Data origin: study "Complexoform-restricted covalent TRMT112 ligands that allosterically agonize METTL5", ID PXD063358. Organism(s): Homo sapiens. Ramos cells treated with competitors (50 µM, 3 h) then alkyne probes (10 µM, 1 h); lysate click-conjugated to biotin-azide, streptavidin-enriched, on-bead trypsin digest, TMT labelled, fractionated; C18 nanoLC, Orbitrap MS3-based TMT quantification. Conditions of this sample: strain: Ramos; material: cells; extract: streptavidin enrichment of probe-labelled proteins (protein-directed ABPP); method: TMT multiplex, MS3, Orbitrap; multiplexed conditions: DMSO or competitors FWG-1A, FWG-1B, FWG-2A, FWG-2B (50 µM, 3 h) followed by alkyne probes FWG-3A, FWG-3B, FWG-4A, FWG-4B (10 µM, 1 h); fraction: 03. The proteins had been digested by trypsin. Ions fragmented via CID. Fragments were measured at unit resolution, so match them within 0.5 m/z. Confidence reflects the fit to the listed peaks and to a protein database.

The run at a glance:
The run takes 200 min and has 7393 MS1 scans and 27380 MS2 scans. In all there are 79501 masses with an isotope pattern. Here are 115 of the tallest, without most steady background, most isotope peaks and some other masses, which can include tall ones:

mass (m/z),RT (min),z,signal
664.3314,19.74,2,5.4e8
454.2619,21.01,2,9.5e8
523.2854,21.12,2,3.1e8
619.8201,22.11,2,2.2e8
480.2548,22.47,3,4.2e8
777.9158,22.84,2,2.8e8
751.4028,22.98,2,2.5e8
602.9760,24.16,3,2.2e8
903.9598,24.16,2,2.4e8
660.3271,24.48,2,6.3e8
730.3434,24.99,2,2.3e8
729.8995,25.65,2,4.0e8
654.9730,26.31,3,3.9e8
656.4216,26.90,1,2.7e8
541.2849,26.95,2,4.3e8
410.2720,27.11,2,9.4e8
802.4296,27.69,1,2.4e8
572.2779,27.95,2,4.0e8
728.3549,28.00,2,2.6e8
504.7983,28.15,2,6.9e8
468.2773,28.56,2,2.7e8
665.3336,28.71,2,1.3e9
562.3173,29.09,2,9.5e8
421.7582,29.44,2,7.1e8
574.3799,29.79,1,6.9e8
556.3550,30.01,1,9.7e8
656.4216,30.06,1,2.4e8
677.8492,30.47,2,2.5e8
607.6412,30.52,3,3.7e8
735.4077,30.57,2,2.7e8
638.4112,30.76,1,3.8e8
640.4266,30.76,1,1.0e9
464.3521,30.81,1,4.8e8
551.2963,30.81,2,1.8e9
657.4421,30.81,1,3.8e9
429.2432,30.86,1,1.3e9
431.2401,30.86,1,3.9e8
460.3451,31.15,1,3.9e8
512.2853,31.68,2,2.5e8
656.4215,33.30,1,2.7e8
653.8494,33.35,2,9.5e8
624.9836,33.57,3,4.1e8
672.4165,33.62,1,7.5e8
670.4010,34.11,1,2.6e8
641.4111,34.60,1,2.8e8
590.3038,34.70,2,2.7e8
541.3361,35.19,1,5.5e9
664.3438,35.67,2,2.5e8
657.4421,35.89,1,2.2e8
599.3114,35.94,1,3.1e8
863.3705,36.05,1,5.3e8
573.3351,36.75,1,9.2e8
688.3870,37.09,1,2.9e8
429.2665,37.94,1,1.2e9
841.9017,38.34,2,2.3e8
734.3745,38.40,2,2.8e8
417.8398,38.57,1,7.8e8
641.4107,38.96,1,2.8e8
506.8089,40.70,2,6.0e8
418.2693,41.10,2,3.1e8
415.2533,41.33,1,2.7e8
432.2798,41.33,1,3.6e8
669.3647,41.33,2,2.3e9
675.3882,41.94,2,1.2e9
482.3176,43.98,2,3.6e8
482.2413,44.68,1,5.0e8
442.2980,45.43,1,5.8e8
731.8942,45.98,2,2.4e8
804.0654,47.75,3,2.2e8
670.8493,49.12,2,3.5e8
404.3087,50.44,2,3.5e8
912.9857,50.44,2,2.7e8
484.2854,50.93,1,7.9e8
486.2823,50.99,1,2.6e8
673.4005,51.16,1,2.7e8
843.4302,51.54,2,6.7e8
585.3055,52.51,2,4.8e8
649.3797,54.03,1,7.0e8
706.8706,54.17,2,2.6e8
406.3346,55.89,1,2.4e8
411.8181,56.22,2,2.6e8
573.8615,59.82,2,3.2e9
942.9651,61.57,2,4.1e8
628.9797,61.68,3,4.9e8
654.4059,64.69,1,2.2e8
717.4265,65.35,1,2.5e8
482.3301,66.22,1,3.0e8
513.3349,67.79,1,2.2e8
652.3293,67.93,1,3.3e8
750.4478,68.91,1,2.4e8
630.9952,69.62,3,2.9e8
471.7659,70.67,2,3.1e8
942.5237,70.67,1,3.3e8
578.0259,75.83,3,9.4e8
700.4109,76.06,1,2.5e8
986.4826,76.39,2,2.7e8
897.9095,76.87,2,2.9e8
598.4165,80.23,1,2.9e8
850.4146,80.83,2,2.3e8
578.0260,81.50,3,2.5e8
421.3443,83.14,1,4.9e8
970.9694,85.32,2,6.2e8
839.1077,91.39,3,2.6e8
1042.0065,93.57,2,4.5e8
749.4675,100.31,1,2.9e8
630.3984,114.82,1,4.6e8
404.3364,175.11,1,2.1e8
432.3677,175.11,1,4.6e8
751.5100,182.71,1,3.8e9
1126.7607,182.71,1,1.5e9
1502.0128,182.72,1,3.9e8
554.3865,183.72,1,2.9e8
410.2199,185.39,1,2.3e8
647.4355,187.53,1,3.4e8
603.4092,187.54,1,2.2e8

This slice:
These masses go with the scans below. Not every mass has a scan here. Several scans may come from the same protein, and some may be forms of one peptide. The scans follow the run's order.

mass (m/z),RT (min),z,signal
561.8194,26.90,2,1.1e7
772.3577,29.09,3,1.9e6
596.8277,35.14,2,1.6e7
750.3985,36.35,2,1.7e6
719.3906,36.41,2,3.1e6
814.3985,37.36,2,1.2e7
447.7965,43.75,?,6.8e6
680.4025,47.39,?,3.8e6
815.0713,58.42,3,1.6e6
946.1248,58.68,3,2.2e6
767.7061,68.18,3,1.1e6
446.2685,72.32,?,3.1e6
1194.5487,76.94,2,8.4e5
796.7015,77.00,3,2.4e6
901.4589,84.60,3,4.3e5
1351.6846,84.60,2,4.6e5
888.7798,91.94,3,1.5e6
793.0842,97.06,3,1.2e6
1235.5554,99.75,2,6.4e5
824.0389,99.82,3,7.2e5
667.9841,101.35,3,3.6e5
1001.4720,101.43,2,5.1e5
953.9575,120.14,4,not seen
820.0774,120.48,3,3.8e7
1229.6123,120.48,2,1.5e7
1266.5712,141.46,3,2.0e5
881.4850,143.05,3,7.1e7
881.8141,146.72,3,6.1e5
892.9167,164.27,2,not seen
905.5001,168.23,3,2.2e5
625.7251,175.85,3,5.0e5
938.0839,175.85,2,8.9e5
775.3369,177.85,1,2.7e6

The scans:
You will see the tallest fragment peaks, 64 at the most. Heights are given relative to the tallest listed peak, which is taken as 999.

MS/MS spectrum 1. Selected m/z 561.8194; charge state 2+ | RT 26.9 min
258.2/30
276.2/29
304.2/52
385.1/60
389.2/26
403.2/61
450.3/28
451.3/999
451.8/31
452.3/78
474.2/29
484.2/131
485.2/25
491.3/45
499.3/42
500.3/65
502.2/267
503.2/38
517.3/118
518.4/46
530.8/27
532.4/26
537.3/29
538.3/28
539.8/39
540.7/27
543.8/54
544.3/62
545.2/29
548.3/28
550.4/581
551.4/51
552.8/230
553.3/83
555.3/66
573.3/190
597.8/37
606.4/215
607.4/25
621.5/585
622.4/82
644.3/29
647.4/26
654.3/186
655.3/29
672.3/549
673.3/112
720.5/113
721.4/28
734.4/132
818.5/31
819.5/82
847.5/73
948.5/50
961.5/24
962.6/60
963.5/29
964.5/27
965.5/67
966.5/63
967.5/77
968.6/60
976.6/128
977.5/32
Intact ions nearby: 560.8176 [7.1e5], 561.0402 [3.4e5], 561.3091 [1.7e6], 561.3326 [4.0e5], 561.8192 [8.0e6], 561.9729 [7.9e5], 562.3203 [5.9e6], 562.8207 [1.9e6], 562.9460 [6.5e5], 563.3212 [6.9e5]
Best candidate: DGTEVAVK(tmtpro) [almost certain, 98%]
Protein: Atypical kinase COQ8B, mitochondrial (COQ8B, Q96D53)
Ion assignments: y1 = 451.3; y3 = 621.5; y2 = 550.4; b7 = 672.3; b5 = 502.2; precursor-H2O++ = 552.8; b6 = 573.3; b7-H2O = 654.3; b5-H2O = 484.2; y4 = 720.5; b7 iso1 = 673.3; y3 iso1 = 622.4; b6-H2O = 555.3; b4 = 403.2; b4-H2O = 385.1; y2 iso1 = 551.4; b5 iso1 = 503.2; b7-H2O iso1 = 655.3; a5 = 474.2; a7 = 644.3; y4 iso1 = 721.4; y2-H2O = 532.4; b5-H2O iso1 = 485.2

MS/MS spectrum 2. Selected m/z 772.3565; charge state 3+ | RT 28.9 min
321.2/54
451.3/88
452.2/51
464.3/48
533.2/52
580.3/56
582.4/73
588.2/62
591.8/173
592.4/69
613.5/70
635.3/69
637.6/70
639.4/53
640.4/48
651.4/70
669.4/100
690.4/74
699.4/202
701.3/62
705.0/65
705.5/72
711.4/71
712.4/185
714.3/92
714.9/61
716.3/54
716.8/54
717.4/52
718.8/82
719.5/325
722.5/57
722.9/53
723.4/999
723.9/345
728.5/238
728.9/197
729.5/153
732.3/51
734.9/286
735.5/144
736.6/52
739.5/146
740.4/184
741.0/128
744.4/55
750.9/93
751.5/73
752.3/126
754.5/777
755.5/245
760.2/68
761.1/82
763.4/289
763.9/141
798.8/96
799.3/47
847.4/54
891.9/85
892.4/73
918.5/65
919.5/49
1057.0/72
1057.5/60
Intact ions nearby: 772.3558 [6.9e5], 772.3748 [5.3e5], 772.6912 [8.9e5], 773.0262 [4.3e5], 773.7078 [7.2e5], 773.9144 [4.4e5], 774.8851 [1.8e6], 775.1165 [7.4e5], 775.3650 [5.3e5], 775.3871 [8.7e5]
Best candidate: (tmtpro)-M(ox)QAQM(ox)QQSQAQGEQSDAL [highly likely, 90%]
Protein: Septin-1 (SEPTIN1, Q8WYJ6)
Ion assignments: y7 = 719.5; b10++ = 734.9; b9++ = 699.4; b7++ = 591.8; b11++ = 798.8; b13++ = 891.9; b16++ = 1057.0; b3 = 651.4; y9 = 918.5; y7-H2O = 701.3; b2 = 580.3; y8 = 847.4; y5 = 533.2

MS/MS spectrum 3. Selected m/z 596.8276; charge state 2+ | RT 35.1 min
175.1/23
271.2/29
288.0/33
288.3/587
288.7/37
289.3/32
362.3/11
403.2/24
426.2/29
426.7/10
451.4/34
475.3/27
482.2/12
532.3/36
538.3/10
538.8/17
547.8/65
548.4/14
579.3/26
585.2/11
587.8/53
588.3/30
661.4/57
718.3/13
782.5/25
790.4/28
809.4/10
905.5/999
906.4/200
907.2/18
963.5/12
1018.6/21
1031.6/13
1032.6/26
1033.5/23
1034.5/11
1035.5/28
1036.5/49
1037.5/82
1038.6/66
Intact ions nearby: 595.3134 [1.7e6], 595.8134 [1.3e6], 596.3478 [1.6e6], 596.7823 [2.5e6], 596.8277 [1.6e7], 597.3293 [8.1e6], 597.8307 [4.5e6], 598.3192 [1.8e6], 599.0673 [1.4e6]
Best candidate: (tmtpro)-GLGEEDIR [almost certain, 99%]
Protein: Atypical kinase COQ8B, mitochondrial (COQ8B, Q96D53)
Ion assignments: b6 = 905.5; y2 = 288.3; b6 iso1 = 906.4; precursor-H2O++ = 587.8; y2-NH3 = 271.2; b5 = 790.4; b2 = 475.3; y3 = 403.2; y1 = 175.1; b7 = 1018.6; b1 = 362.3

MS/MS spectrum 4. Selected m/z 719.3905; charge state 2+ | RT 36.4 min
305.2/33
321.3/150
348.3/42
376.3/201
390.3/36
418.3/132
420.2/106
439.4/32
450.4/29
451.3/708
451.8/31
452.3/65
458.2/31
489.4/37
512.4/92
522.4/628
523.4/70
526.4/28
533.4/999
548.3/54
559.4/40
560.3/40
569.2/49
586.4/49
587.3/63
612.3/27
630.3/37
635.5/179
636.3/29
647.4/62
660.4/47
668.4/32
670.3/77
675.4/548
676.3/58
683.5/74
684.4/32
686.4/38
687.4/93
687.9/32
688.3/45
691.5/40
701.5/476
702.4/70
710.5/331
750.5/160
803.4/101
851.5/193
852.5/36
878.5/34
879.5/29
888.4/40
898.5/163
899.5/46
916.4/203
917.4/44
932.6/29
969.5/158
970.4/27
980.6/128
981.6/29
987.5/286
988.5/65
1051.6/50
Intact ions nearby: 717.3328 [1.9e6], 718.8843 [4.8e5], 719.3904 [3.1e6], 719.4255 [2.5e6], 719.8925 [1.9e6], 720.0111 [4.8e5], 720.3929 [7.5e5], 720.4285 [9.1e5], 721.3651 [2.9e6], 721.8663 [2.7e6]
Best candidate: VDATAETDLAK(tmtpro) [almost certain, 99%]
Protein: Protein disulfide-isomerase A4 (PDIA4, P13667)
Ion assignments: y1 = 451.3; y2 = 522.4; precursor-H2O++ = 710.5; b10 = 987.5; b9 = 916.4; y5 = 851.5; y3 = 635.5; b9-H2O = 898.5; y4 = 750.5; b10-H2O = 969.5; y6 = 980.6; b8 = 803.4; b7-H2O = 670.3; y2 iso1 = 523.4; b10 iso1 = 988.5; b6 = 587.3; y7 = 1051.6; b6-H2O = 569.2; b9-H2O iso1 = 899.5; b7 = 688.3; b9 iso1 = 917.4; y5 iso1 = 852.5; b5 = 458.2; y3 iso1 = 636.3; y6 iso1 = 981.6; y7++ = 526.4; b10-H2O iso1 = 970.4

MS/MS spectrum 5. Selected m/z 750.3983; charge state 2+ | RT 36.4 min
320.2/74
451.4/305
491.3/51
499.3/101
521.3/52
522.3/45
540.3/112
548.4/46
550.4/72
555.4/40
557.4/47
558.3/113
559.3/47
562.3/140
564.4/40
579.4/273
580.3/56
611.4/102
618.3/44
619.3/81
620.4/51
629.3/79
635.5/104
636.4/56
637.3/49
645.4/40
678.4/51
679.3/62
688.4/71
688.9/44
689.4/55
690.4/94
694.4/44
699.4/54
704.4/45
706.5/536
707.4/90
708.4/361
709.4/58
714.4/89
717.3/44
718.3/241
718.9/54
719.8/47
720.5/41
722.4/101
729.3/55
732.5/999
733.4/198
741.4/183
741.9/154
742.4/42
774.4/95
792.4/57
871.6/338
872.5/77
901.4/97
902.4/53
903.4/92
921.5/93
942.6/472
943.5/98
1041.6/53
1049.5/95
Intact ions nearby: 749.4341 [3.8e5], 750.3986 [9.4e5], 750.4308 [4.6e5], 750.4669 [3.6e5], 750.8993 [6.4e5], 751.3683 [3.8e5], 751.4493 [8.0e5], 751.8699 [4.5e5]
Best candidate: LDETVAYEQK(tmtpro) [almost certain, 99%]
Protein: Rho GTPase-activating protein 25 (ARHGAP25, P42331)
Ion assignments: y5 = 942.6; y3 = 708.4; y4 = 871.6; y1 = 451.4; y2 = 579.4; precursor-H2O++ = 741.4; y2-NH3 = 562.3; b5 = 558.3; b5-H2O = 540.3; b6-H2O = 611.4; y5 iso1 = 943.5; b7-H2O = 774.4; b9 = 1049.5; y3-H2O = 690.4; b8 = 921.5; b8-H2O = 903.4; b6 = 629.3; y4 iso1 = 872.5; y3 iso1 = 709.4; b7 = 792.4; y2 iso1 = 580.3; y6 = 1041.6; y6++ = 521.3; b5 iso1 = 559.3

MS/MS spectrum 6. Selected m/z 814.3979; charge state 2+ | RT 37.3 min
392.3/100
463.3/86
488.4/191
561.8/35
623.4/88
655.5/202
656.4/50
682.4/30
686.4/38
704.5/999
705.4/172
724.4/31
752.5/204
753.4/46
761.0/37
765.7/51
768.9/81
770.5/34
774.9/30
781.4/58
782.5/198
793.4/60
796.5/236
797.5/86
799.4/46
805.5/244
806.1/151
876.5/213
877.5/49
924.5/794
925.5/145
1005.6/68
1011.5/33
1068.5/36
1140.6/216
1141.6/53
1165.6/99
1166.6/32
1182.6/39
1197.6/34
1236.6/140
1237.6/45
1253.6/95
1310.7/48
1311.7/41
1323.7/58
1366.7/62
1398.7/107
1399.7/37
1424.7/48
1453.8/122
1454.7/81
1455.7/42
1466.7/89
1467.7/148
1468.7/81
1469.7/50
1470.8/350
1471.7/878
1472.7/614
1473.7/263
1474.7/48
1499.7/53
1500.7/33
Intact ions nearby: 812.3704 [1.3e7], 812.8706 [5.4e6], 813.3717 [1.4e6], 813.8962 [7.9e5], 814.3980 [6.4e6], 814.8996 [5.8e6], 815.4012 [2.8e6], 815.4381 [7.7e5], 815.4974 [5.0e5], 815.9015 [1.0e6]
Best candidate: (tmtpro)-SAC(cam)EGDSELLSR [almost certain, 99%]
Protein: Krev interaction trapped protein 1 (KRIT1, O00522)
Ion assignments: y6 = 704.5; b6 = 924.5; precursor-H2O++ = 805.5; b8 = 1140.6; y8 = 876.5; b4 = 752.5; y4 = 488.4; y6 iso1 = 705.4; b6 iso1 = 925.5; y11 = 1236.6; b11 = 1453.8; b1 = 392.3; y10 = 1165.6; b9 = 1253.6; b3 = 623.4; b2 = 463.3; b11 iso1 = 1454.7; y9 = 1005.6; b10 = 1366.7; a5 = 781.4; b8 iso1 = 1141.6; y8 iso1 = 877.5; b4 iso1 = 753.4; y11 iso1 = 1237.6; y6-H2O = 686.4; b7 = 1011.5; y10 iso1 = 1166.6; a4 = 724.4

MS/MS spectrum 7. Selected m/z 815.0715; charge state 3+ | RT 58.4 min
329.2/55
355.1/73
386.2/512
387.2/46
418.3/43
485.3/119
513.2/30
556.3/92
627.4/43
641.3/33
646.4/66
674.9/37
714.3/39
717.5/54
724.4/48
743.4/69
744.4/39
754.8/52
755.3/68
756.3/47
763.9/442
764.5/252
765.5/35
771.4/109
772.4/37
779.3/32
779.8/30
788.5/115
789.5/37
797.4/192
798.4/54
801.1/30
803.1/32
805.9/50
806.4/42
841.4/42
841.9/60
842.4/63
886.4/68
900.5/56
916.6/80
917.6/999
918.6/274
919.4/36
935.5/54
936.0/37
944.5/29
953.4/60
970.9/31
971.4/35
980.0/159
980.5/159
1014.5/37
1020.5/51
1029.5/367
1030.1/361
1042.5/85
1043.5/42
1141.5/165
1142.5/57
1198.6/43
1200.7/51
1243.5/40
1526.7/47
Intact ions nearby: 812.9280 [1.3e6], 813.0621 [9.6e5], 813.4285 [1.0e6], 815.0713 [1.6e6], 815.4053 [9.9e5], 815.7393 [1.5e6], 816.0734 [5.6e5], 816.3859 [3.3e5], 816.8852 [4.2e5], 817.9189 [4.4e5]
Best candidate: (tmtpro)-IVEAAEPGEGGDGADGSAAVGPGR [almost certain, 99%]
Protein: Diacylglycerol kinase theta (DGKQ, P52824)
Ion assignments: b6 = 917.6; y4 = 386.2; y18++ = 763.9; b20++ = 1029.5; b6 iso1 = 918.6; b19++ = 980.0; y5 = 485.3; b5 = 788.5; y9 = 771.4; y6 = 556.3; y10 = 886.4; b3 = 646.4; y3 = 329.2; b4 = 717.5; b18-H2O++ = 935.5; b9 = 1200.7; b20-H2O++ = 1020.5; y18 = 1526.7; y4 iso1 = 387.2; b1 = 418.3; y7 = 627.4; y15 = 1243.5; y8 = 714.3; y9 iso1 = 772.4; b5 iso1 = 789.5; b19-H2O++ = 970.9; b18++ = 944.5

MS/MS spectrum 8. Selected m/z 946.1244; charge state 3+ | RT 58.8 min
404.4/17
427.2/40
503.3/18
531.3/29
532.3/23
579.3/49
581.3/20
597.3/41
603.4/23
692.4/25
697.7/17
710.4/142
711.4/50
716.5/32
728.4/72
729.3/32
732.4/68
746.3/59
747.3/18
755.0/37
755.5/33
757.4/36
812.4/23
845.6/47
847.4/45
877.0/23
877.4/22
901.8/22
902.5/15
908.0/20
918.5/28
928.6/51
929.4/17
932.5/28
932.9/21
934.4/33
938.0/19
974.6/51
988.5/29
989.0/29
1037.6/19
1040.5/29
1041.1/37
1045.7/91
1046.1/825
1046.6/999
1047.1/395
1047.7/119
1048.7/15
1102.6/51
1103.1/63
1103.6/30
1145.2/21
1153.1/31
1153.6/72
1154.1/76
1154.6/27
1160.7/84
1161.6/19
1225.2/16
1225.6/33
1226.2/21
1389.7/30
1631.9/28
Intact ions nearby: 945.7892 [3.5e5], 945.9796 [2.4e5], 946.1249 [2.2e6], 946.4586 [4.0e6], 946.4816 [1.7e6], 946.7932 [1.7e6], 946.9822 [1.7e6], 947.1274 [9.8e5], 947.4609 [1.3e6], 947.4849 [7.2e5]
Best candidate: EEEGSTIPIQEDYRK(tmtpro)PEPAC(cam)SP [highly likely, 90%]
Protein: CD27 antigen (CD27, P26842)
Ion assignments: y15++ = 1046.1; b7-H2O = 728.4; y16++ = 1102.6; b4-H2O = 427.2; y10++ = 755.0; y7 = 757.4; b7-H2O iso1 = 729.3; y17++ = 1153.1; b15++ = 1040.5; y5 = 531.3; y12++ = 877.0; y11++ = 812.4

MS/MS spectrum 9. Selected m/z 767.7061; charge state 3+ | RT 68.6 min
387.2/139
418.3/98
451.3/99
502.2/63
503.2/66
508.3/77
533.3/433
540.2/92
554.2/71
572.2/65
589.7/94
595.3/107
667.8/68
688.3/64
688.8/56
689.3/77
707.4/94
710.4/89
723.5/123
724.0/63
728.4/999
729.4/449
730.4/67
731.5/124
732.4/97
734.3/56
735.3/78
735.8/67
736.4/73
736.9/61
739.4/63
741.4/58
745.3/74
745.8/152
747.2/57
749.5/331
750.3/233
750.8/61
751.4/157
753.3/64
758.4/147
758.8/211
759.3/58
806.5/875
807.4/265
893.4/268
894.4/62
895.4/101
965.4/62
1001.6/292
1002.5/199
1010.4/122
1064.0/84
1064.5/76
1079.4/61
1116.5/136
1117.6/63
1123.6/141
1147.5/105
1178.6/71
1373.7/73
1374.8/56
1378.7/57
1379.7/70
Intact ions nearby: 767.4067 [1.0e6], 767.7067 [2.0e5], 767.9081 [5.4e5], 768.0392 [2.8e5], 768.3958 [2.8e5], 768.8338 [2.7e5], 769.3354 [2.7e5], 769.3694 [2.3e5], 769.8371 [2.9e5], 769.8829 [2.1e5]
Best candidate: (tmtpro)-ESGGEEWVLDANDSPVHR [almost certain, 99%]
Protein: Unconventional myosin-IXb (MYO9B, Q13459)
Ion assignments: y7-H2O = 806.5; b6 = 893.4; y10 = 1123.6; y9 = 1010.4; y5 = 595.3; y8 = 895.4; b7++ = 540.2; y6 = 710.4; b17++ = 1064.0; y4 = 508.3; b8 = 1178.6; b2-H2O = 503.2; b11++ = 739.4; b6 iso1 = 894.4; b7 = 1079.4

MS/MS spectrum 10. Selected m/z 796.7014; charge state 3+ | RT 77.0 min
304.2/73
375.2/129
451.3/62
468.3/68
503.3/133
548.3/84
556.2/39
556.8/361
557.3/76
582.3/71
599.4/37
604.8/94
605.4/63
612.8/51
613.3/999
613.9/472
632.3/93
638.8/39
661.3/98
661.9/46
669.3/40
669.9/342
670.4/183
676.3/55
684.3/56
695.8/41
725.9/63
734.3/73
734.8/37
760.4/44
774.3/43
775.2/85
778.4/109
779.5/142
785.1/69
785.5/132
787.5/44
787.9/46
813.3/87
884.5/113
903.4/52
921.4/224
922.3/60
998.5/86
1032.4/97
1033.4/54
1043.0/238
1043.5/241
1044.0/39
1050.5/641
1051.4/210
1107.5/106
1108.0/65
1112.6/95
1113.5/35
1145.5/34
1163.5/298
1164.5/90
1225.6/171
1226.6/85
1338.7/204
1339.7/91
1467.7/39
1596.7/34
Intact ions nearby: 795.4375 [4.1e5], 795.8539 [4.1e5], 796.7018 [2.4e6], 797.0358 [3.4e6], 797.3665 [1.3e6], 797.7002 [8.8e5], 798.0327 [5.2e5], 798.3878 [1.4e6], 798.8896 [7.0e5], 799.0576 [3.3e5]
Best candidate: (tmtpro)-YSEEANNLIEEC(cam)EQAER [almost certain, 99%]
Protein: ERO1-like protein alpha (ERO1A, Q96HE7)
Ion assignments: b8++ = 613.3; y8 = 1050.5; b7++ = 556.8; b9++ = 669.9; y9 = 1163.5; b15++ = 1043.0; y7 = 921.4; y8 iso1 = 1051.4; b9 = 1338.7; b8 = 1225.6; y13-H2O++ = 779.5; y4 = 503.3; a4 = 785.5; y3 = 375.2; b5 = 884.5; b16++ = 1107.5; y8-H2O = 1032.4; b7 = 1112.6; b8-H2O++ or b8-NH3++ = 604.8; y5 = 632.3; b9 iso1 = 1339.7; y9 iso1 = 1164.5; b4 = 813.3; b6 or b14-H2O++ = 998.5; b8 iso1 = 1226.6; b10++ = 734.3; y2 = 304.2; y9++ = 582.3; b1 = 468.3; y7 iso1 = 922.3; b3 = 684.3; y7-H2O = 903.4; y6-H2O = 774.3; y11++ = 695.8; b10 = 1467.7; y10++ = 638.8; b7 iso1 = 1113.5; b11 = 1596.7; y9-H2O = 1145.5

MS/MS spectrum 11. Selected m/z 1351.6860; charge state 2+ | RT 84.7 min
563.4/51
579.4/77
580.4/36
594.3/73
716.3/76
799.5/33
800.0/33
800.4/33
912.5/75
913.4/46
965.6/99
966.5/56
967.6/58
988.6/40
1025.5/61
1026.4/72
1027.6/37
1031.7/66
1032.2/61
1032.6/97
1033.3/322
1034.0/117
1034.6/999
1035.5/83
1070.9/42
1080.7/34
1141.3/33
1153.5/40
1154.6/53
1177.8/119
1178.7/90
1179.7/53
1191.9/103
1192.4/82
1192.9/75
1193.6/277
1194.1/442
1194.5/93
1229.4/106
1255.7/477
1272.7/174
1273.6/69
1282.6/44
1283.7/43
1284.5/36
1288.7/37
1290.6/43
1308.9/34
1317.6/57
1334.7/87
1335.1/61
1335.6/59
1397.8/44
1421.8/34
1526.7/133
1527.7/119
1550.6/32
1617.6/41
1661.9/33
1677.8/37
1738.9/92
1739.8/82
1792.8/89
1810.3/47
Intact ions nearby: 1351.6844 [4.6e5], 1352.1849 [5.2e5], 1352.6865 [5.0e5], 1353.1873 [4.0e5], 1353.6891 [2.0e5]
Best candidate: (tmtpro)-DSEYLLQENEPDGTLDQK(tmtpro) [highly likely, 90%]
Protein: ATP-dependent DNA/RNA helicase DHX36 (DHX36, Q9H2U1)
Ion assignments: y8 = 1177.8; y15++ = 1034.0; y6 = 965.6; y8 iso1 = 1178.7; y2 = 579.4; b5 = 912.5; b6 = 1025.5; y6 iso1 = 966.5; b5 iso1 = 913.4; b8 = 1282.6; b8 iso1 = 1283.7; b7 = 1153.5; y12 = 1677.8; y9-H2O = 1288.7; y2 iso1 = 580.4; y7 = 1080.7; b4 = 799.5

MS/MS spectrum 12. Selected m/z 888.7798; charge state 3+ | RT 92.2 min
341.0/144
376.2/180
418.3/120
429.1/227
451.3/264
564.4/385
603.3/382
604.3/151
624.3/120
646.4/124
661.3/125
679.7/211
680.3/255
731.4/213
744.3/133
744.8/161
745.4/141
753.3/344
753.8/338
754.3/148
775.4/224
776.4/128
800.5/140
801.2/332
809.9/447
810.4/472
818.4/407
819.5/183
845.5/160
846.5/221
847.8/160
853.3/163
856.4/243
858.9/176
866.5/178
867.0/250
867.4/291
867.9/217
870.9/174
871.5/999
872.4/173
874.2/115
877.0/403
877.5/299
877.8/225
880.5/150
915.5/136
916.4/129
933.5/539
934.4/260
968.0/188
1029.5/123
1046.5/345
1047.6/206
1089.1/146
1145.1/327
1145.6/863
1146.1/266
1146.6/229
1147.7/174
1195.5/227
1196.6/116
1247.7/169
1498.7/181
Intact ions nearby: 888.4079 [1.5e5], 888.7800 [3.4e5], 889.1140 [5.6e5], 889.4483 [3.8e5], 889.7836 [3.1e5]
Best candidate: (tmtpro)-IEVEADGQTEEILDSQNLNSR [almost certain, 99%]
Protein: Eukaryotic translation initiation factor 4 gamma 3 (EIF4G3, O43432)
Ion assignments: y8 = 933.5; b12++ = 809.9; y7 = 818.4; y5 = 603.3; y9 = 1046.5; b11++ = 753.3; b12-H2O++ = 801.2; b18++ = 1145.1; y8 iso1 = 934.4; b4 = 775.4; b5 = 846.5; y6 = 731.4; y9 iso1 = 1047.6; b15++ = 968.0; y7 iso1 = 819.5; y3 = 376.2; b13++ = 866.5; b9 = 1247.7; y5 iso1 = 604.3; b4 iso1 = 776.4; b3 = 646.4; y9-NH3 = 1029.5; b1 = 418.3

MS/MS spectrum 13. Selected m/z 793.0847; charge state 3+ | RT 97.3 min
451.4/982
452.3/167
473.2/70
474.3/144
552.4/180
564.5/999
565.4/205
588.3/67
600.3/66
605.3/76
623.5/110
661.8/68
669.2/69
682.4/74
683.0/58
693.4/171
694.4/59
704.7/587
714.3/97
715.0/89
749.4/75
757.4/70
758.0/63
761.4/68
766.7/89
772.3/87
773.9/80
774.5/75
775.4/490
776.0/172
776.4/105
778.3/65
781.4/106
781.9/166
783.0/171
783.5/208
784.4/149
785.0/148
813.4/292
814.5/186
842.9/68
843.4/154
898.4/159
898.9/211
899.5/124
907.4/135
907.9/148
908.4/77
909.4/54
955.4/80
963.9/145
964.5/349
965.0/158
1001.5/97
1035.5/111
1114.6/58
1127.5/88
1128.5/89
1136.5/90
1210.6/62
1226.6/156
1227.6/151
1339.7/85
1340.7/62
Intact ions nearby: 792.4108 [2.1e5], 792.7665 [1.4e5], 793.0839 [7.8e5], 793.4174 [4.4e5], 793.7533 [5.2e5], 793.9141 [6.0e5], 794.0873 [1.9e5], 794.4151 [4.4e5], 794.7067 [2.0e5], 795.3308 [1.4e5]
Best candidate: VENQENVSNLVIEDTELK(tmtpro) [almost certain, 99%]
Protein: Adenylyl cyclase-associated protein 1 (CAP1, Q01518)
Ion assignments: y2 = 564.5; y1 = 451.4; b17++ = 964.5; b7 = 813.4; y2 iso1 = 565.4; b7 iso1 = 814.5; y3 = 693.4; y11++ = 783.0; y1 iso1 = 452.3; b16-H2O++ = 898.4; b11 = 1226.6; b11 iso1 = 1227.6; b16++ = 907.4; b6 = 714.3; b10 = 1127.5; b12 = 1339.7; y9++ = 682.4; b15++ = 842.9; b5 = 600.3; b12 iso1 = 1340.7; y3 iso1 = 694.4

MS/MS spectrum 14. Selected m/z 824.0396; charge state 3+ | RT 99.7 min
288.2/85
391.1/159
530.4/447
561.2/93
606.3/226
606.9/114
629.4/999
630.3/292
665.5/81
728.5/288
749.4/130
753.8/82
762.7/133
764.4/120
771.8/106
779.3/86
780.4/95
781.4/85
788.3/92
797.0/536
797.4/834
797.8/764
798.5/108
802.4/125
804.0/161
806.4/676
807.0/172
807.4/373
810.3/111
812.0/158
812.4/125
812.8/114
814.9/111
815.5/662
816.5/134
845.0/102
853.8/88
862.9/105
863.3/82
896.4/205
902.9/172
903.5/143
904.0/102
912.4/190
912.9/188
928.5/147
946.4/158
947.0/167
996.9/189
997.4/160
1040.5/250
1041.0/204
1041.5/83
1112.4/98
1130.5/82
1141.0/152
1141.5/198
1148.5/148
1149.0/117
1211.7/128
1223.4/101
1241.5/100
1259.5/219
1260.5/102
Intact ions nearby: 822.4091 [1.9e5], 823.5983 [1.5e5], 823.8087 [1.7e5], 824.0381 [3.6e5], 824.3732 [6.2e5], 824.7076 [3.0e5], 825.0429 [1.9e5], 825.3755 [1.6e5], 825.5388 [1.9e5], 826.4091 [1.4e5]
Best candidate: (ac)-M(ox)NSSTSTM(ox)SEEPDALSVVNQLR [almost certain, 99%]
Protein: Armadillo repeat-containing protein 1 (ARMC1, Q9NVT9)
Ion assignments: y5 = 629.4; y7 = 815.5; y4 = 530.4; y6 = 728.5; y19++ = 1040.5; y11++ = 606.3; b11 = 1259.5; b8-H2O = 896.4; b17-H2O++ = 912.4; y18++ = 996.9; y16++ = 902.9; b3 = 391.1; y17++ = 946.4; y21++ = 1141.0; b21++ = 1148.5; y8 = 928.5; y7 iso1 = 816.5; y11 = 1211.7; b14++ = 771.8; b16-H2O++ = 862.9; b11 iso1 = 1260.5; b11-H2O = 1241.5; b10-H2O = 1112.4; b5-H2O = 561.2; y2 = 288.2; b10 = 1130.5

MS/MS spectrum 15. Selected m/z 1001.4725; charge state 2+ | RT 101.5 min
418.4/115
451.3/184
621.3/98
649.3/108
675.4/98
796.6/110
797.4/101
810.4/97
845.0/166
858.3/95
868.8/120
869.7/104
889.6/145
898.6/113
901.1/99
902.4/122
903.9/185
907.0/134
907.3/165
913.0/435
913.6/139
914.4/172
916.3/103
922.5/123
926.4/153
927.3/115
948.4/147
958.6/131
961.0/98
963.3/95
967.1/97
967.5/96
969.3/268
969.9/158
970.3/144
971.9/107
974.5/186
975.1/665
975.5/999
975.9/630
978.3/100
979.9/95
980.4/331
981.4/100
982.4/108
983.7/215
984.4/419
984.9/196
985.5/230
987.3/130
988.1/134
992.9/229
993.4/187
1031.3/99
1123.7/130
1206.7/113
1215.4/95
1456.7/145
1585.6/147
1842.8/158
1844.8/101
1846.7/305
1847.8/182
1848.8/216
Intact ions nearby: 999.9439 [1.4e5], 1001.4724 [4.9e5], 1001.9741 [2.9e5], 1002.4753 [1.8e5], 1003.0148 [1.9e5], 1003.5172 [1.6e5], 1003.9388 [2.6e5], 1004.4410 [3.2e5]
Best candidate: (tmtpro)-LEQLC(cam)EEFSEEER [highly likely, 90%]
Protein: Gametogenetin-binding protein 2 (GGNBP2, Q9H3C7)
Ion assignments: y7-H2O = 907.3; b5 = 948.4; b1 = 418.4; b7 = 1206.7; y6 = 796.6; y5 = 649.3; b3 = 675.4

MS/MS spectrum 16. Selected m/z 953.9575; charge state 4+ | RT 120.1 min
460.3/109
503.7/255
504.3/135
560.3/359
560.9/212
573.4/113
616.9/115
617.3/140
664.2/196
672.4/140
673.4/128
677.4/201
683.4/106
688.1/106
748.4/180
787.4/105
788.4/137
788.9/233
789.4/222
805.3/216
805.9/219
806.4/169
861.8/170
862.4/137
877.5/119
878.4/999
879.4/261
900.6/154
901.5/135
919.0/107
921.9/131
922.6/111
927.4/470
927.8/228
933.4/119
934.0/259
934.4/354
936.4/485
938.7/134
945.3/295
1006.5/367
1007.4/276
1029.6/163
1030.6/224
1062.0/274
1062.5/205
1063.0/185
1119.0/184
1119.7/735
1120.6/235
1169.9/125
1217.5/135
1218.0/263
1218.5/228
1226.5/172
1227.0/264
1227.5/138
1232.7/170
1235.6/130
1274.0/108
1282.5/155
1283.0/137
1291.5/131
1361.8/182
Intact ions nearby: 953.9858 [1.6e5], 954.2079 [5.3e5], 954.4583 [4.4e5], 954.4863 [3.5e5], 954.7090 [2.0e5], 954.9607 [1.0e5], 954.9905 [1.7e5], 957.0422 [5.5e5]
Best candidate: (tmtpro)-TAAEAEEILENTNGDDLIEDDEM(ox)EGISHK(tmtpro) [almost certain, 99%]
Protein: HEAT repeat-containing protein 3 (HEATR3, Q7Z4Q2)
Ion assignments: b8 = 1119.7; y22+++ = 936.4; b7 = 1006.5; b8++ = 560.3; b7 iso1 = 1007.4; y16++ = 1062.0; b8 iso1 = 1120.6; b4 = 677.4; y17++ = 1119.0; b10 = 1361.8; b5 = 748.4; y19++ = 1226.5; b9 = 1232.7; y4 = 788.4; y20++ = 1291.5; y18++ = 1169.9; b6 = 877.5

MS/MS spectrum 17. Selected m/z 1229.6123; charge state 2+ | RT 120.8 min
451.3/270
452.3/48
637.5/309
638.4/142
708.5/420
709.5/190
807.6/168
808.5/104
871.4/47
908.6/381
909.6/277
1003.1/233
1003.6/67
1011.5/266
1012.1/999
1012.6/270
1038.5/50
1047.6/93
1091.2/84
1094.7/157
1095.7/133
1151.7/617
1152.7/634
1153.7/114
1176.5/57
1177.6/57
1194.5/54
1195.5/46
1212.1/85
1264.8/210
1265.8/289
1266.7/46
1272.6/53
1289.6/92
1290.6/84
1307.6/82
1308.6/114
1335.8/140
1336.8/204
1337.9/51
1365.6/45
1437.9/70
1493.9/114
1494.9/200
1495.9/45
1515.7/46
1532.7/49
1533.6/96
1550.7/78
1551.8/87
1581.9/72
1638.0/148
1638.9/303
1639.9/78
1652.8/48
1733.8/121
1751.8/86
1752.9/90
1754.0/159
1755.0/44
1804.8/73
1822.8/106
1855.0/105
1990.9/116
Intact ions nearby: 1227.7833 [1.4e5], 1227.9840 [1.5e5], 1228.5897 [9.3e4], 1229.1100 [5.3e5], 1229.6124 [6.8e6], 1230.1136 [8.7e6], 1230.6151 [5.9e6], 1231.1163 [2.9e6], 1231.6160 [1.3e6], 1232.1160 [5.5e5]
Best candidate: YDSAPATDGSGTALGWTVAWK(tmtpro) [almost certain, 99%]
Protein: Streptavidin (P22629, Streptomyces avidinii), a common contaminant
Ion assignments: y7 = 1151.7; y3 = 708.5; y5 = 908.6; y2 = 637.5; y5 iso1 = 909.6; y1 = 451.3; y17++ = 1011.5; y8 = 1264.8; y3 iso1 = 709.5; y4 = 807.6; y6 = 1094.7; y13 = 1638.0; y2 iso1 = 638.4; y9 = 1335.8; y6 iso1 = 1095.7; y11 = 1493.9; y4 iso1 = 808.5; b14-H2O = 1289.6; b16 iso1 = 1551.8; b14-H2O iso1 = 1290.6; b14 = 1307.6; b16 = 1550.7; b19-NH3 = 1804.8; b13-NH3 = 1177.6; b13-H2O = 1176.5; b13 = 1194.5; b16-H2O = 1532.7; y1 iso1 = 452.3; b13 iso1 = 1195.5

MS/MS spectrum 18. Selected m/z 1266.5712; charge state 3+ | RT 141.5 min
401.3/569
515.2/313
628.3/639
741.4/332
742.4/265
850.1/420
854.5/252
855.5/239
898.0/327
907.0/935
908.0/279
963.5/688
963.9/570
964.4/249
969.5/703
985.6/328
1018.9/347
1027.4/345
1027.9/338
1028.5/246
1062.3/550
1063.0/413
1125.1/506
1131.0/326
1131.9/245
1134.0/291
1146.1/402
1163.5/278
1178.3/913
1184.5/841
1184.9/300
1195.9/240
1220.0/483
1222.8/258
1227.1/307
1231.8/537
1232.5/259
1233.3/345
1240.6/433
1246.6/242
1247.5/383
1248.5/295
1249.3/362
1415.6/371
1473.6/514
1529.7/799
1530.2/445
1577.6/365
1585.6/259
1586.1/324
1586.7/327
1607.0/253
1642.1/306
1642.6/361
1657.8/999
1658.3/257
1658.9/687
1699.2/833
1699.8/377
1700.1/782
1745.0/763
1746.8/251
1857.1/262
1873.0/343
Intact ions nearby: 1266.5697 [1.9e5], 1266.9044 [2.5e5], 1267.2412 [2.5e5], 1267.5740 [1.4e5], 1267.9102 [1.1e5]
Best candidate: (tmtpro)-HDDSSDNFC(cam)EADDIQSPEAEYVDLLLNPER [highly likely, 90%]
Protein: ERO1-like protein alpha (ERO1A, Q96HE7)
Ion assignments: y14 = 1657.8; b13++ = 907.0; b27++ = 1699.2; y15 = 1745.0; y8 = 969.5; b14++ = 963.5; y5 = 628.3; y3 = 401.3; y10 = 1231.8; b19++ = 1220.0; b22++ = 1415.6; b26++ = 1642.6; b15++ = 1027.4; y16 = 1873.0; y6 = 741.4; b25++ = 1586.1; y4 = 515.2; b8 = 1222.8; y7 = 854.5

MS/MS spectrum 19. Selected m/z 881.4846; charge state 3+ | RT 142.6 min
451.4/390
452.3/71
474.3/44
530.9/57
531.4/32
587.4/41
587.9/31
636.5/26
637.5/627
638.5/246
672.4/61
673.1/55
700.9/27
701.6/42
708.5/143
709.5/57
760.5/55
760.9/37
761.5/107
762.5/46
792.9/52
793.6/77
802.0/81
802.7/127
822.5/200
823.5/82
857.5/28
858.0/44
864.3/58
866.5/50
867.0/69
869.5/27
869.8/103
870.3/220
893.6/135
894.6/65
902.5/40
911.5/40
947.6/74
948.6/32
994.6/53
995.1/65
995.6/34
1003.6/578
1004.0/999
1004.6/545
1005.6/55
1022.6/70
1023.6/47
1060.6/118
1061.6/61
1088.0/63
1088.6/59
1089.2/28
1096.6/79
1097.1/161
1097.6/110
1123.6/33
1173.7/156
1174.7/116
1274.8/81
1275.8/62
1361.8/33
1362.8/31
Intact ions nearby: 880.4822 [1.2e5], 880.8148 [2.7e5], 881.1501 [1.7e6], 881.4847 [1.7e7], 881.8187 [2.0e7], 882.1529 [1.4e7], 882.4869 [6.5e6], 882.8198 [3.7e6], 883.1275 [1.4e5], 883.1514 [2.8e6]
Best candidate: (tmtpro)-INTQWLLTSGTTEANAWK(tmtpro) [almost certain, 99%]
Protein: Streptavidin (P22629, Streptomyces avidinii), a common contaminant
Ion assignments: b16++ = 1004.0; y2 = 637.5; y1 = 451.4; y2 iso1 = 638.5; y4 = 822.5; b7 = 1173.7; y3 = 708.5; y5 = 893.6; b6 = 1060.6; b7 iso1 = 1174.7; b4 = 761.5; y4 iso1 = 823.5; b8 = 1274.8; b12-H2O++ = 802.0; b5 = 947.6; y1 iso1 = 452.3; y6 = 1022.6; y5 iso1 = 894.6; b8 iso1 = 1275.8; b6 iso1 = 1061.6; y3 iso1 = 709.5; b11++ = 760.5; y6 iso1 = 1023.6; b4 iso1 = 762.5; y7 = 1123.6; b9 = 1361.8; b5 iso1 = 948.6; b9 iso1 = 1362.8

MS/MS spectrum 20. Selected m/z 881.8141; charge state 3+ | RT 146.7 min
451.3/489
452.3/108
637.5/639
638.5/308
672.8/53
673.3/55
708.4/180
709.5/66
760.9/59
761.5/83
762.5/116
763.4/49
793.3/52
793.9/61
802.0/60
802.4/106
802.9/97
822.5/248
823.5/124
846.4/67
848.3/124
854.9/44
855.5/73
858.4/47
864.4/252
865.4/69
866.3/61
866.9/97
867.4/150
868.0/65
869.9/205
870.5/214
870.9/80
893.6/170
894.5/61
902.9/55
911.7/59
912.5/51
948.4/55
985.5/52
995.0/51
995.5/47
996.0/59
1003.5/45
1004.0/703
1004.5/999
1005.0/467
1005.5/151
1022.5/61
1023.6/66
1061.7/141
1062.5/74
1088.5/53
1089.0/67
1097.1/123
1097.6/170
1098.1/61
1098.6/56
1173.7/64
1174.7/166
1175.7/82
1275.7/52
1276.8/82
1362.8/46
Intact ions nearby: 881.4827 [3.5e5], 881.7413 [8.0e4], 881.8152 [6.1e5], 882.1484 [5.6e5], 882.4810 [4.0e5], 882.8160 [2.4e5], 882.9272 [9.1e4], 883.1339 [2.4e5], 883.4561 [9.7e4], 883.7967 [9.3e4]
Relative to scan 19, the neutral mass is about 0.99 Da heavier. The peaks in common include scan 19's b11++, b16++, y1, y2, y3, y4, y5 and y6.
Best candidate: (tmtpro)-IN(deam)TQWLLTSGTTEANAWK(tmtpro) [about even, 60%]; alternatively (tmtpro)-INTQ(deam)WLLTSGTTEANAWK(tmtpro) [less likely, 35%]
The doubt is over which residue is modified.
Protein: Streptavidin (P22629, Streptomyces avidinii), a common contaminant
Ion assignments, assuming the first: b16++ = 1004.5; y2 = 637.5; y1 = 451.3; y2 iso1 = 638.5; y4 = 822.5; y3 = 708.4; y5 = 893.6; b7 = 1174.7; b6 = 1061.7; y4 iso1 = 823.5; y13++ = 848.3; b17++ = 1097.1; b4 = 762.5; y1 iso1 = 452.3; b12-H2O++ = 802.4; b13-H2O++ = 866.9; b7 iso1 = 1175.7; b6 iso1 = 1062.5; y3 iso1 = 709.5; y5 iso1 = 894.5; y6 = 1022.5; b11++ = 760.9; b14++ = 911.7; b5 = 948.4; b8 = 1275.7; b16-H2O++ = 995.0; b4 iso1 = 763.4; b9 = 1362.8

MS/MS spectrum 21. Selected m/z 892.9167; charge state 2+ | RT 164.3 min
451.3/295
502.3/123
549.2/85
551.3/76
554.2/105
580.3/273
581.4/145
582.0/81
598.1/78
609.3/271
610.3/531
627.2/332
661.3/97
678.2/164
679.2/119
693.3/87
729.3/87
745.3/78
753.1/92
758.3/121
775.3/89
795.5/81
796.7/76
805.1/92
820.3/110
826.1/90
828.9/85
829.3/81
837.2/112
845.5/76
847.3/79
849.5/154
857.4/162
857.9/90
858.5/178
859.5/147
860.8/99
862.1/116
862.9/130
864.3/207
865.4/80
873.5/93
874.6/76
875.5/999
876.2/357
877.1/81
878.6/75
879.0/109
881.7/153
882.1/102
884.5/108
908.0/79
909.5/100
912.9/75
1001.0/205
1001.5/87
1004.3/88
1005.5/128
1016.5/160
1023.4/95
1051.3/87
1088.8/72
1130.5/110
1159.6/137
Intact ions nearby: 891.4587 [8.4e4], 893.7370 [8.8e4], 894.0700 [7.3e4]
Best candidate: not identified

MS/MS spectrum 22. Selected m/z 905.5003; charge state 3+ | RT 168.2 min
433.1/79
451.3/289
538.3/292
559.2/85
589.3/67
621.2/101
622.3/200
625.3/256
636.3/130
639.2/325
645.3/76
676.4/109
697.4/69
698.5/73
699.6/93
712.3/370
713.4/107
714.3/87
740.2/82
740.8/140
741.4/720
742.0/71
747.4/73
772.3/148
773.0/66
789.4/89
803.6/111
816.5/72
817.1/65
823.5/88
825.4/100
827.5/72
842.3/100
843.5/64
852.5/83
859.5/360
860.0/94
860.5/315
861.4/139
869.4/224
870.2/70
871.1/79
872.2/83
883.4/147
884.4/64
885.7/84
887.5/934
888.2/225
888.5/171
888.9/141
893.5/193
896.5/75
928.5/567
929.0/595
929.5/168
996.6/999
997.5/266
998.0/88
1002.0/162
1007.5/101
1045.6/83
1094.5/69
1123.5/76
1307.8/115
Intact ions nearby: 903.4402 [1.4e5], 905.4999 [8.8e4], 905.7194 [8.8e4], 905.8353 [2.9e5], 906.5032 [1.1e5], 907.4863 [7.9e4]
Best candidate: (tmtpro)-TGGISYIPTLSSFNLFSSSK(tmtpro) [highly likely, 90%]
Protein: Purine nucleoside phosphorylase LACC1 (LACC1, Q8IV20)
Ion assignments: b7 = 996.6; b12++ = 741.4; b15++ = 929.0; y4 = 712.3; y5 = 859.5; y2 = 538.3; y1 = 451.3; b7 iso1 = 997.5; y3 = 625.3; b16++ = 1002.0; b6 = 883.4; b10 = 1307.8; y4 iso1 = 713.4; y13++ = 860.0; y15++ = 998.0; b14++ = 872.2; b17++ = 1045.6; b10-H2O++ = 645.3; b19-H2O++ = 1123.5; b6 iso1 = 884.4

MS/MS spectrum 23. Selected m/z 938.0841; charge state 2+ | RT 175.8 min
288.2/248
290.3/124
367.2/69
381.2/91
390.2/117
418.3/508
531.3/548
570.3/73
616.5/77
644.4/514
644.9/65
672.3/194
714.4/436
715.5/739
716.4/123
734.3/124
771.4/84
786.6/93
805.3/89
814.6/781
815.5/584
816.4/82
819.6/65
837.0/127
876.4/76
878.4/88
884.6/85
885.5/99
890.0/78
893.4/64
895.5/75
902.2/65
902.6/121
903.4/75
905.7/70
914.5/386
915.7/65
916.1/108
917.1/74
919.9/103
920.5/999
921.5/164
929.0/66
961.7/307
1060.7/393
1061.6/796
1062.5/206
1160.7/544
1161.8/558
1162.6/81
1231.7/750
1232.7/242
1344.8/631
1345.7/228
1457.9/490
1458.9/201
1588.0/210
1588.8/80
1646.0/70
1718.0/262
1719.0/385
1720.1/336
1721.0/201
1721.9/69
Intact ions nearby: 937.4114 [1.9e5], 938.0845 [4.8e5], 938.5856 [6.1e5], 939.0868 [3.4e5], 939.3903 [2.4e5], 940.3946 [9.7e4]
Best candidate: (tmtpro)-LLLAVFVTPLTDLR [almost certain, 99%]
Protein: DNA mismatch repair protein Msh2 (MSH2, P43246)
Ion assignments: y9 = 1061.6; b5 = 814.6; y11 = 1231.7; b4 = 715.5; y12 = 1344.8; y7 = 815.5; b8 = 1161.8; b2 or y9++ = 531.3; y10 = 1160.7; b3 = 644.4; b1 = 418.3; y13 = 1457.9; y6 = 714.4; b7 = 1060.7; y8 = 914.5; b6 = 961.7; y2 = 288.2; y11 iso1 = 1232.7; y12 iso1 = 1345.7; b12 = 1588.0; y9 iso1 = 1062.5; y13 iso1 = 1458.9; b4 iso1 = 716.4; a1 = 390.2; a5 = 786.6; y7 iso1 = 816.4; b8 iso1 = 1162.6; b12 iso1 = 1588.8; a3 = 616.5; precursor-H2O++ = 929.0

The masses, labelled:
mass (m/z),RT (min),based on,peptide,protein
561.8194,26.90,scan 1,DGTEVAVK(tmtpro),COQ8B
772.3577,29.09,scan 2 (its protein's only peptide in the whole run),(tmtpro)-M(ox)QAQM(ox)QQSQAQGEQSDAL,SEPTIN1 (rests on one peptide)
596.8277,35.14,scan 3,(tmtpro)-GLGEEDIR,COQ8B
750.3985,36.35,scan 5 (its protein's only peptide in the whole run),LDETVAYEQK(tmtpro),ARHGAP25 (rests on one peptide)
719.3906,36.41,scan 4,VDATAETDLAK(tmtpro),PDIA4
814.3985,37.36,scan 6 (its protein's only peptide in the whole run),(tmtpro)-SAC(cam)EGDSELLSR,KRIT1 (rests on one peptide)
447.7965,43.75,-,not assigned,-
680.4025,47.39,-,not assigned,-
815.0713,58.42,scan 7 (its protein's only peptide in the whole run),(tmtpro)-IVEAAEPGEGGDGADGSAAVGPGR,DGKQ (rests on one peptide)
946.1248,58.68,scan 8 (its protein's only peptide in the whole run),EEEGSTIPIQEDYRK(tmtpro)PEPAC(cam)SP,CD27 (rests on one peptide)
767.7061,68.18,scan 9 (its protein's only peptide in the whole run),(tmtpro)-ESGGEEWVLDANDSPVHR,MYO9B (rests on one peptide)
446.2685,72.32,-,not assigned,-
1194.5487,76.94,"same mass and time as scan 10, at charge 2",(tmtpro)-YSEEANNLIEEC(cam)EQAER,ERO1A
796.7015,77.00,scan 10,(tmtpro)-YSEEANNLIEEC(cam)EQAER,ERO1A
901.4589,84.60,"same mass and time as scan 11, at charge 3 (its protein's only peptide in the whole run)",(tmtpro)-DSEYLLQENEPDGTLDQK(tmtpro),DHX36 (rests on one peptide)
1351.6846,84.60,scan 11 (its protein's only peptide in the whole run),(tmtpro)-DSEYLLQENEPDGTLDQK(tmtpro),DHX36 (rests on one peptide)
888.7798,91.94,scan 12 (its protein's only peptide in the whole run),(tmtpro)-IEVEADGQTEEILDSQNLNSR,EIF4G3 (rests on one peptide)
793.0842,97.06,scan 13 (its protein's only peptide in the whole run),VENQENVSNLVIEDTELK(tmtpro),CAP1 (rests on one peptide)
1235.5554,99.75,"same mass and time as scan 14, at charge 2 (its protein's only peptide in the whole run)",(ac)-M(ox)NSSTSTM(ox)SEEPDALSVVNQLR,ARMC1 (rests on one peptide)
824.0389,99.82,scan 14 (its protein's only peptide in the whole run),(ac)-M(ox)NSSTSTM(ox)SEEPDALSVVNQLR,ARMC1 (rests on one peptide)
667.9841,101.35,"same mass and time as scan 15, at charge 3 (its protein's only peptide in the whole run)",(tmtpro)-LEQLC(cam)EEFSEEER,GGNBP2 (rests on one peptide)
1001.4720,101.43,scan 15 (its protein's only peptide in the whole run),(tmtpro)-LEQLC(cam)EEFSEEER,GGNBP2 (rests on one peptide)
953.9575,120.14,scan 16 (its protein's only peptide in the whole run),(tmtpro)-TAAEAEEILENTNGDDLIEDDEM(ox)EGISHK(tmtpro),HEATR3 (rests on one peptide)
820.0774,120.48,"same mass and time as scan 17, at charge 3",YDSAPATDGSGTALGWTVAWK(tmtpro),"Streptavidin (P22629) of Streptomyces avidinii, a contaminant"
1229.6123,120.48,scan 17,YDSAPATDGSGTALGWTVAWK(tmtpro),"Streptavidin (P22629) of Streptomyces avidinii, a contaminant"
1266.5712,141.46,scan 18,(tmtpro)-HDDSSDNFC(cam)EADDIQSPEAEYVDLLLNPER,ERO1A
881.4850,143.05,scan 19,(tmtpro)-INTQWLLTSGTTEANAWK(tmtpro),"Streptavidin (P22629) of Streptomyces avidinii, a contaminant"
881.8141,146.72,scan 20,(tmtpro)-IN(deam)TQWLLTSGTTEANAWK(tmtpro) (site uncertain),"Streptavidin (P22629) of Streptomyces avidinii, a contaminant"
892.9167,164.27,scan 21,not assigned,-
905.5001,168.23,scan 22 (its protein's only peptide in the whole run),(tmtpro)-TGGISYIPTLSSFNLFSSSK(tmtpro),LACC1 (rests on one peptide)
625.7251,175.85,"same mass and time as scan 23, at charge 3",(tmtpro)-LLLAVFVTPLTDLR,MSH2
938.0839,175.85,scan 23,(tmtpro)-LLLAVFVTPLTDLR,MSH2
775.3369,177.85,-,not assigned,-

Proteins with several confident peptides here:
- Scans 1 and 3: 2 peptides of Atypical kinase COQ8B, mitochondrial (COQ8B, Q96D53). These scans cover residues 53-60 and 230-237 of its 544 residues.
- Scans 10 and 18: 2 peptides of ERO1-like protein alpha (ERO1A, Q96HE7). These scans cover residues 120-136 and 158-187 of its 468 residues.
- Scans 17, 19 and 20: 2 peptides of Streptavidin (P22629, Streptomyces avidinii), a common contaminant. These scans cover residues 84-104 and 128-145 of its 183 residues.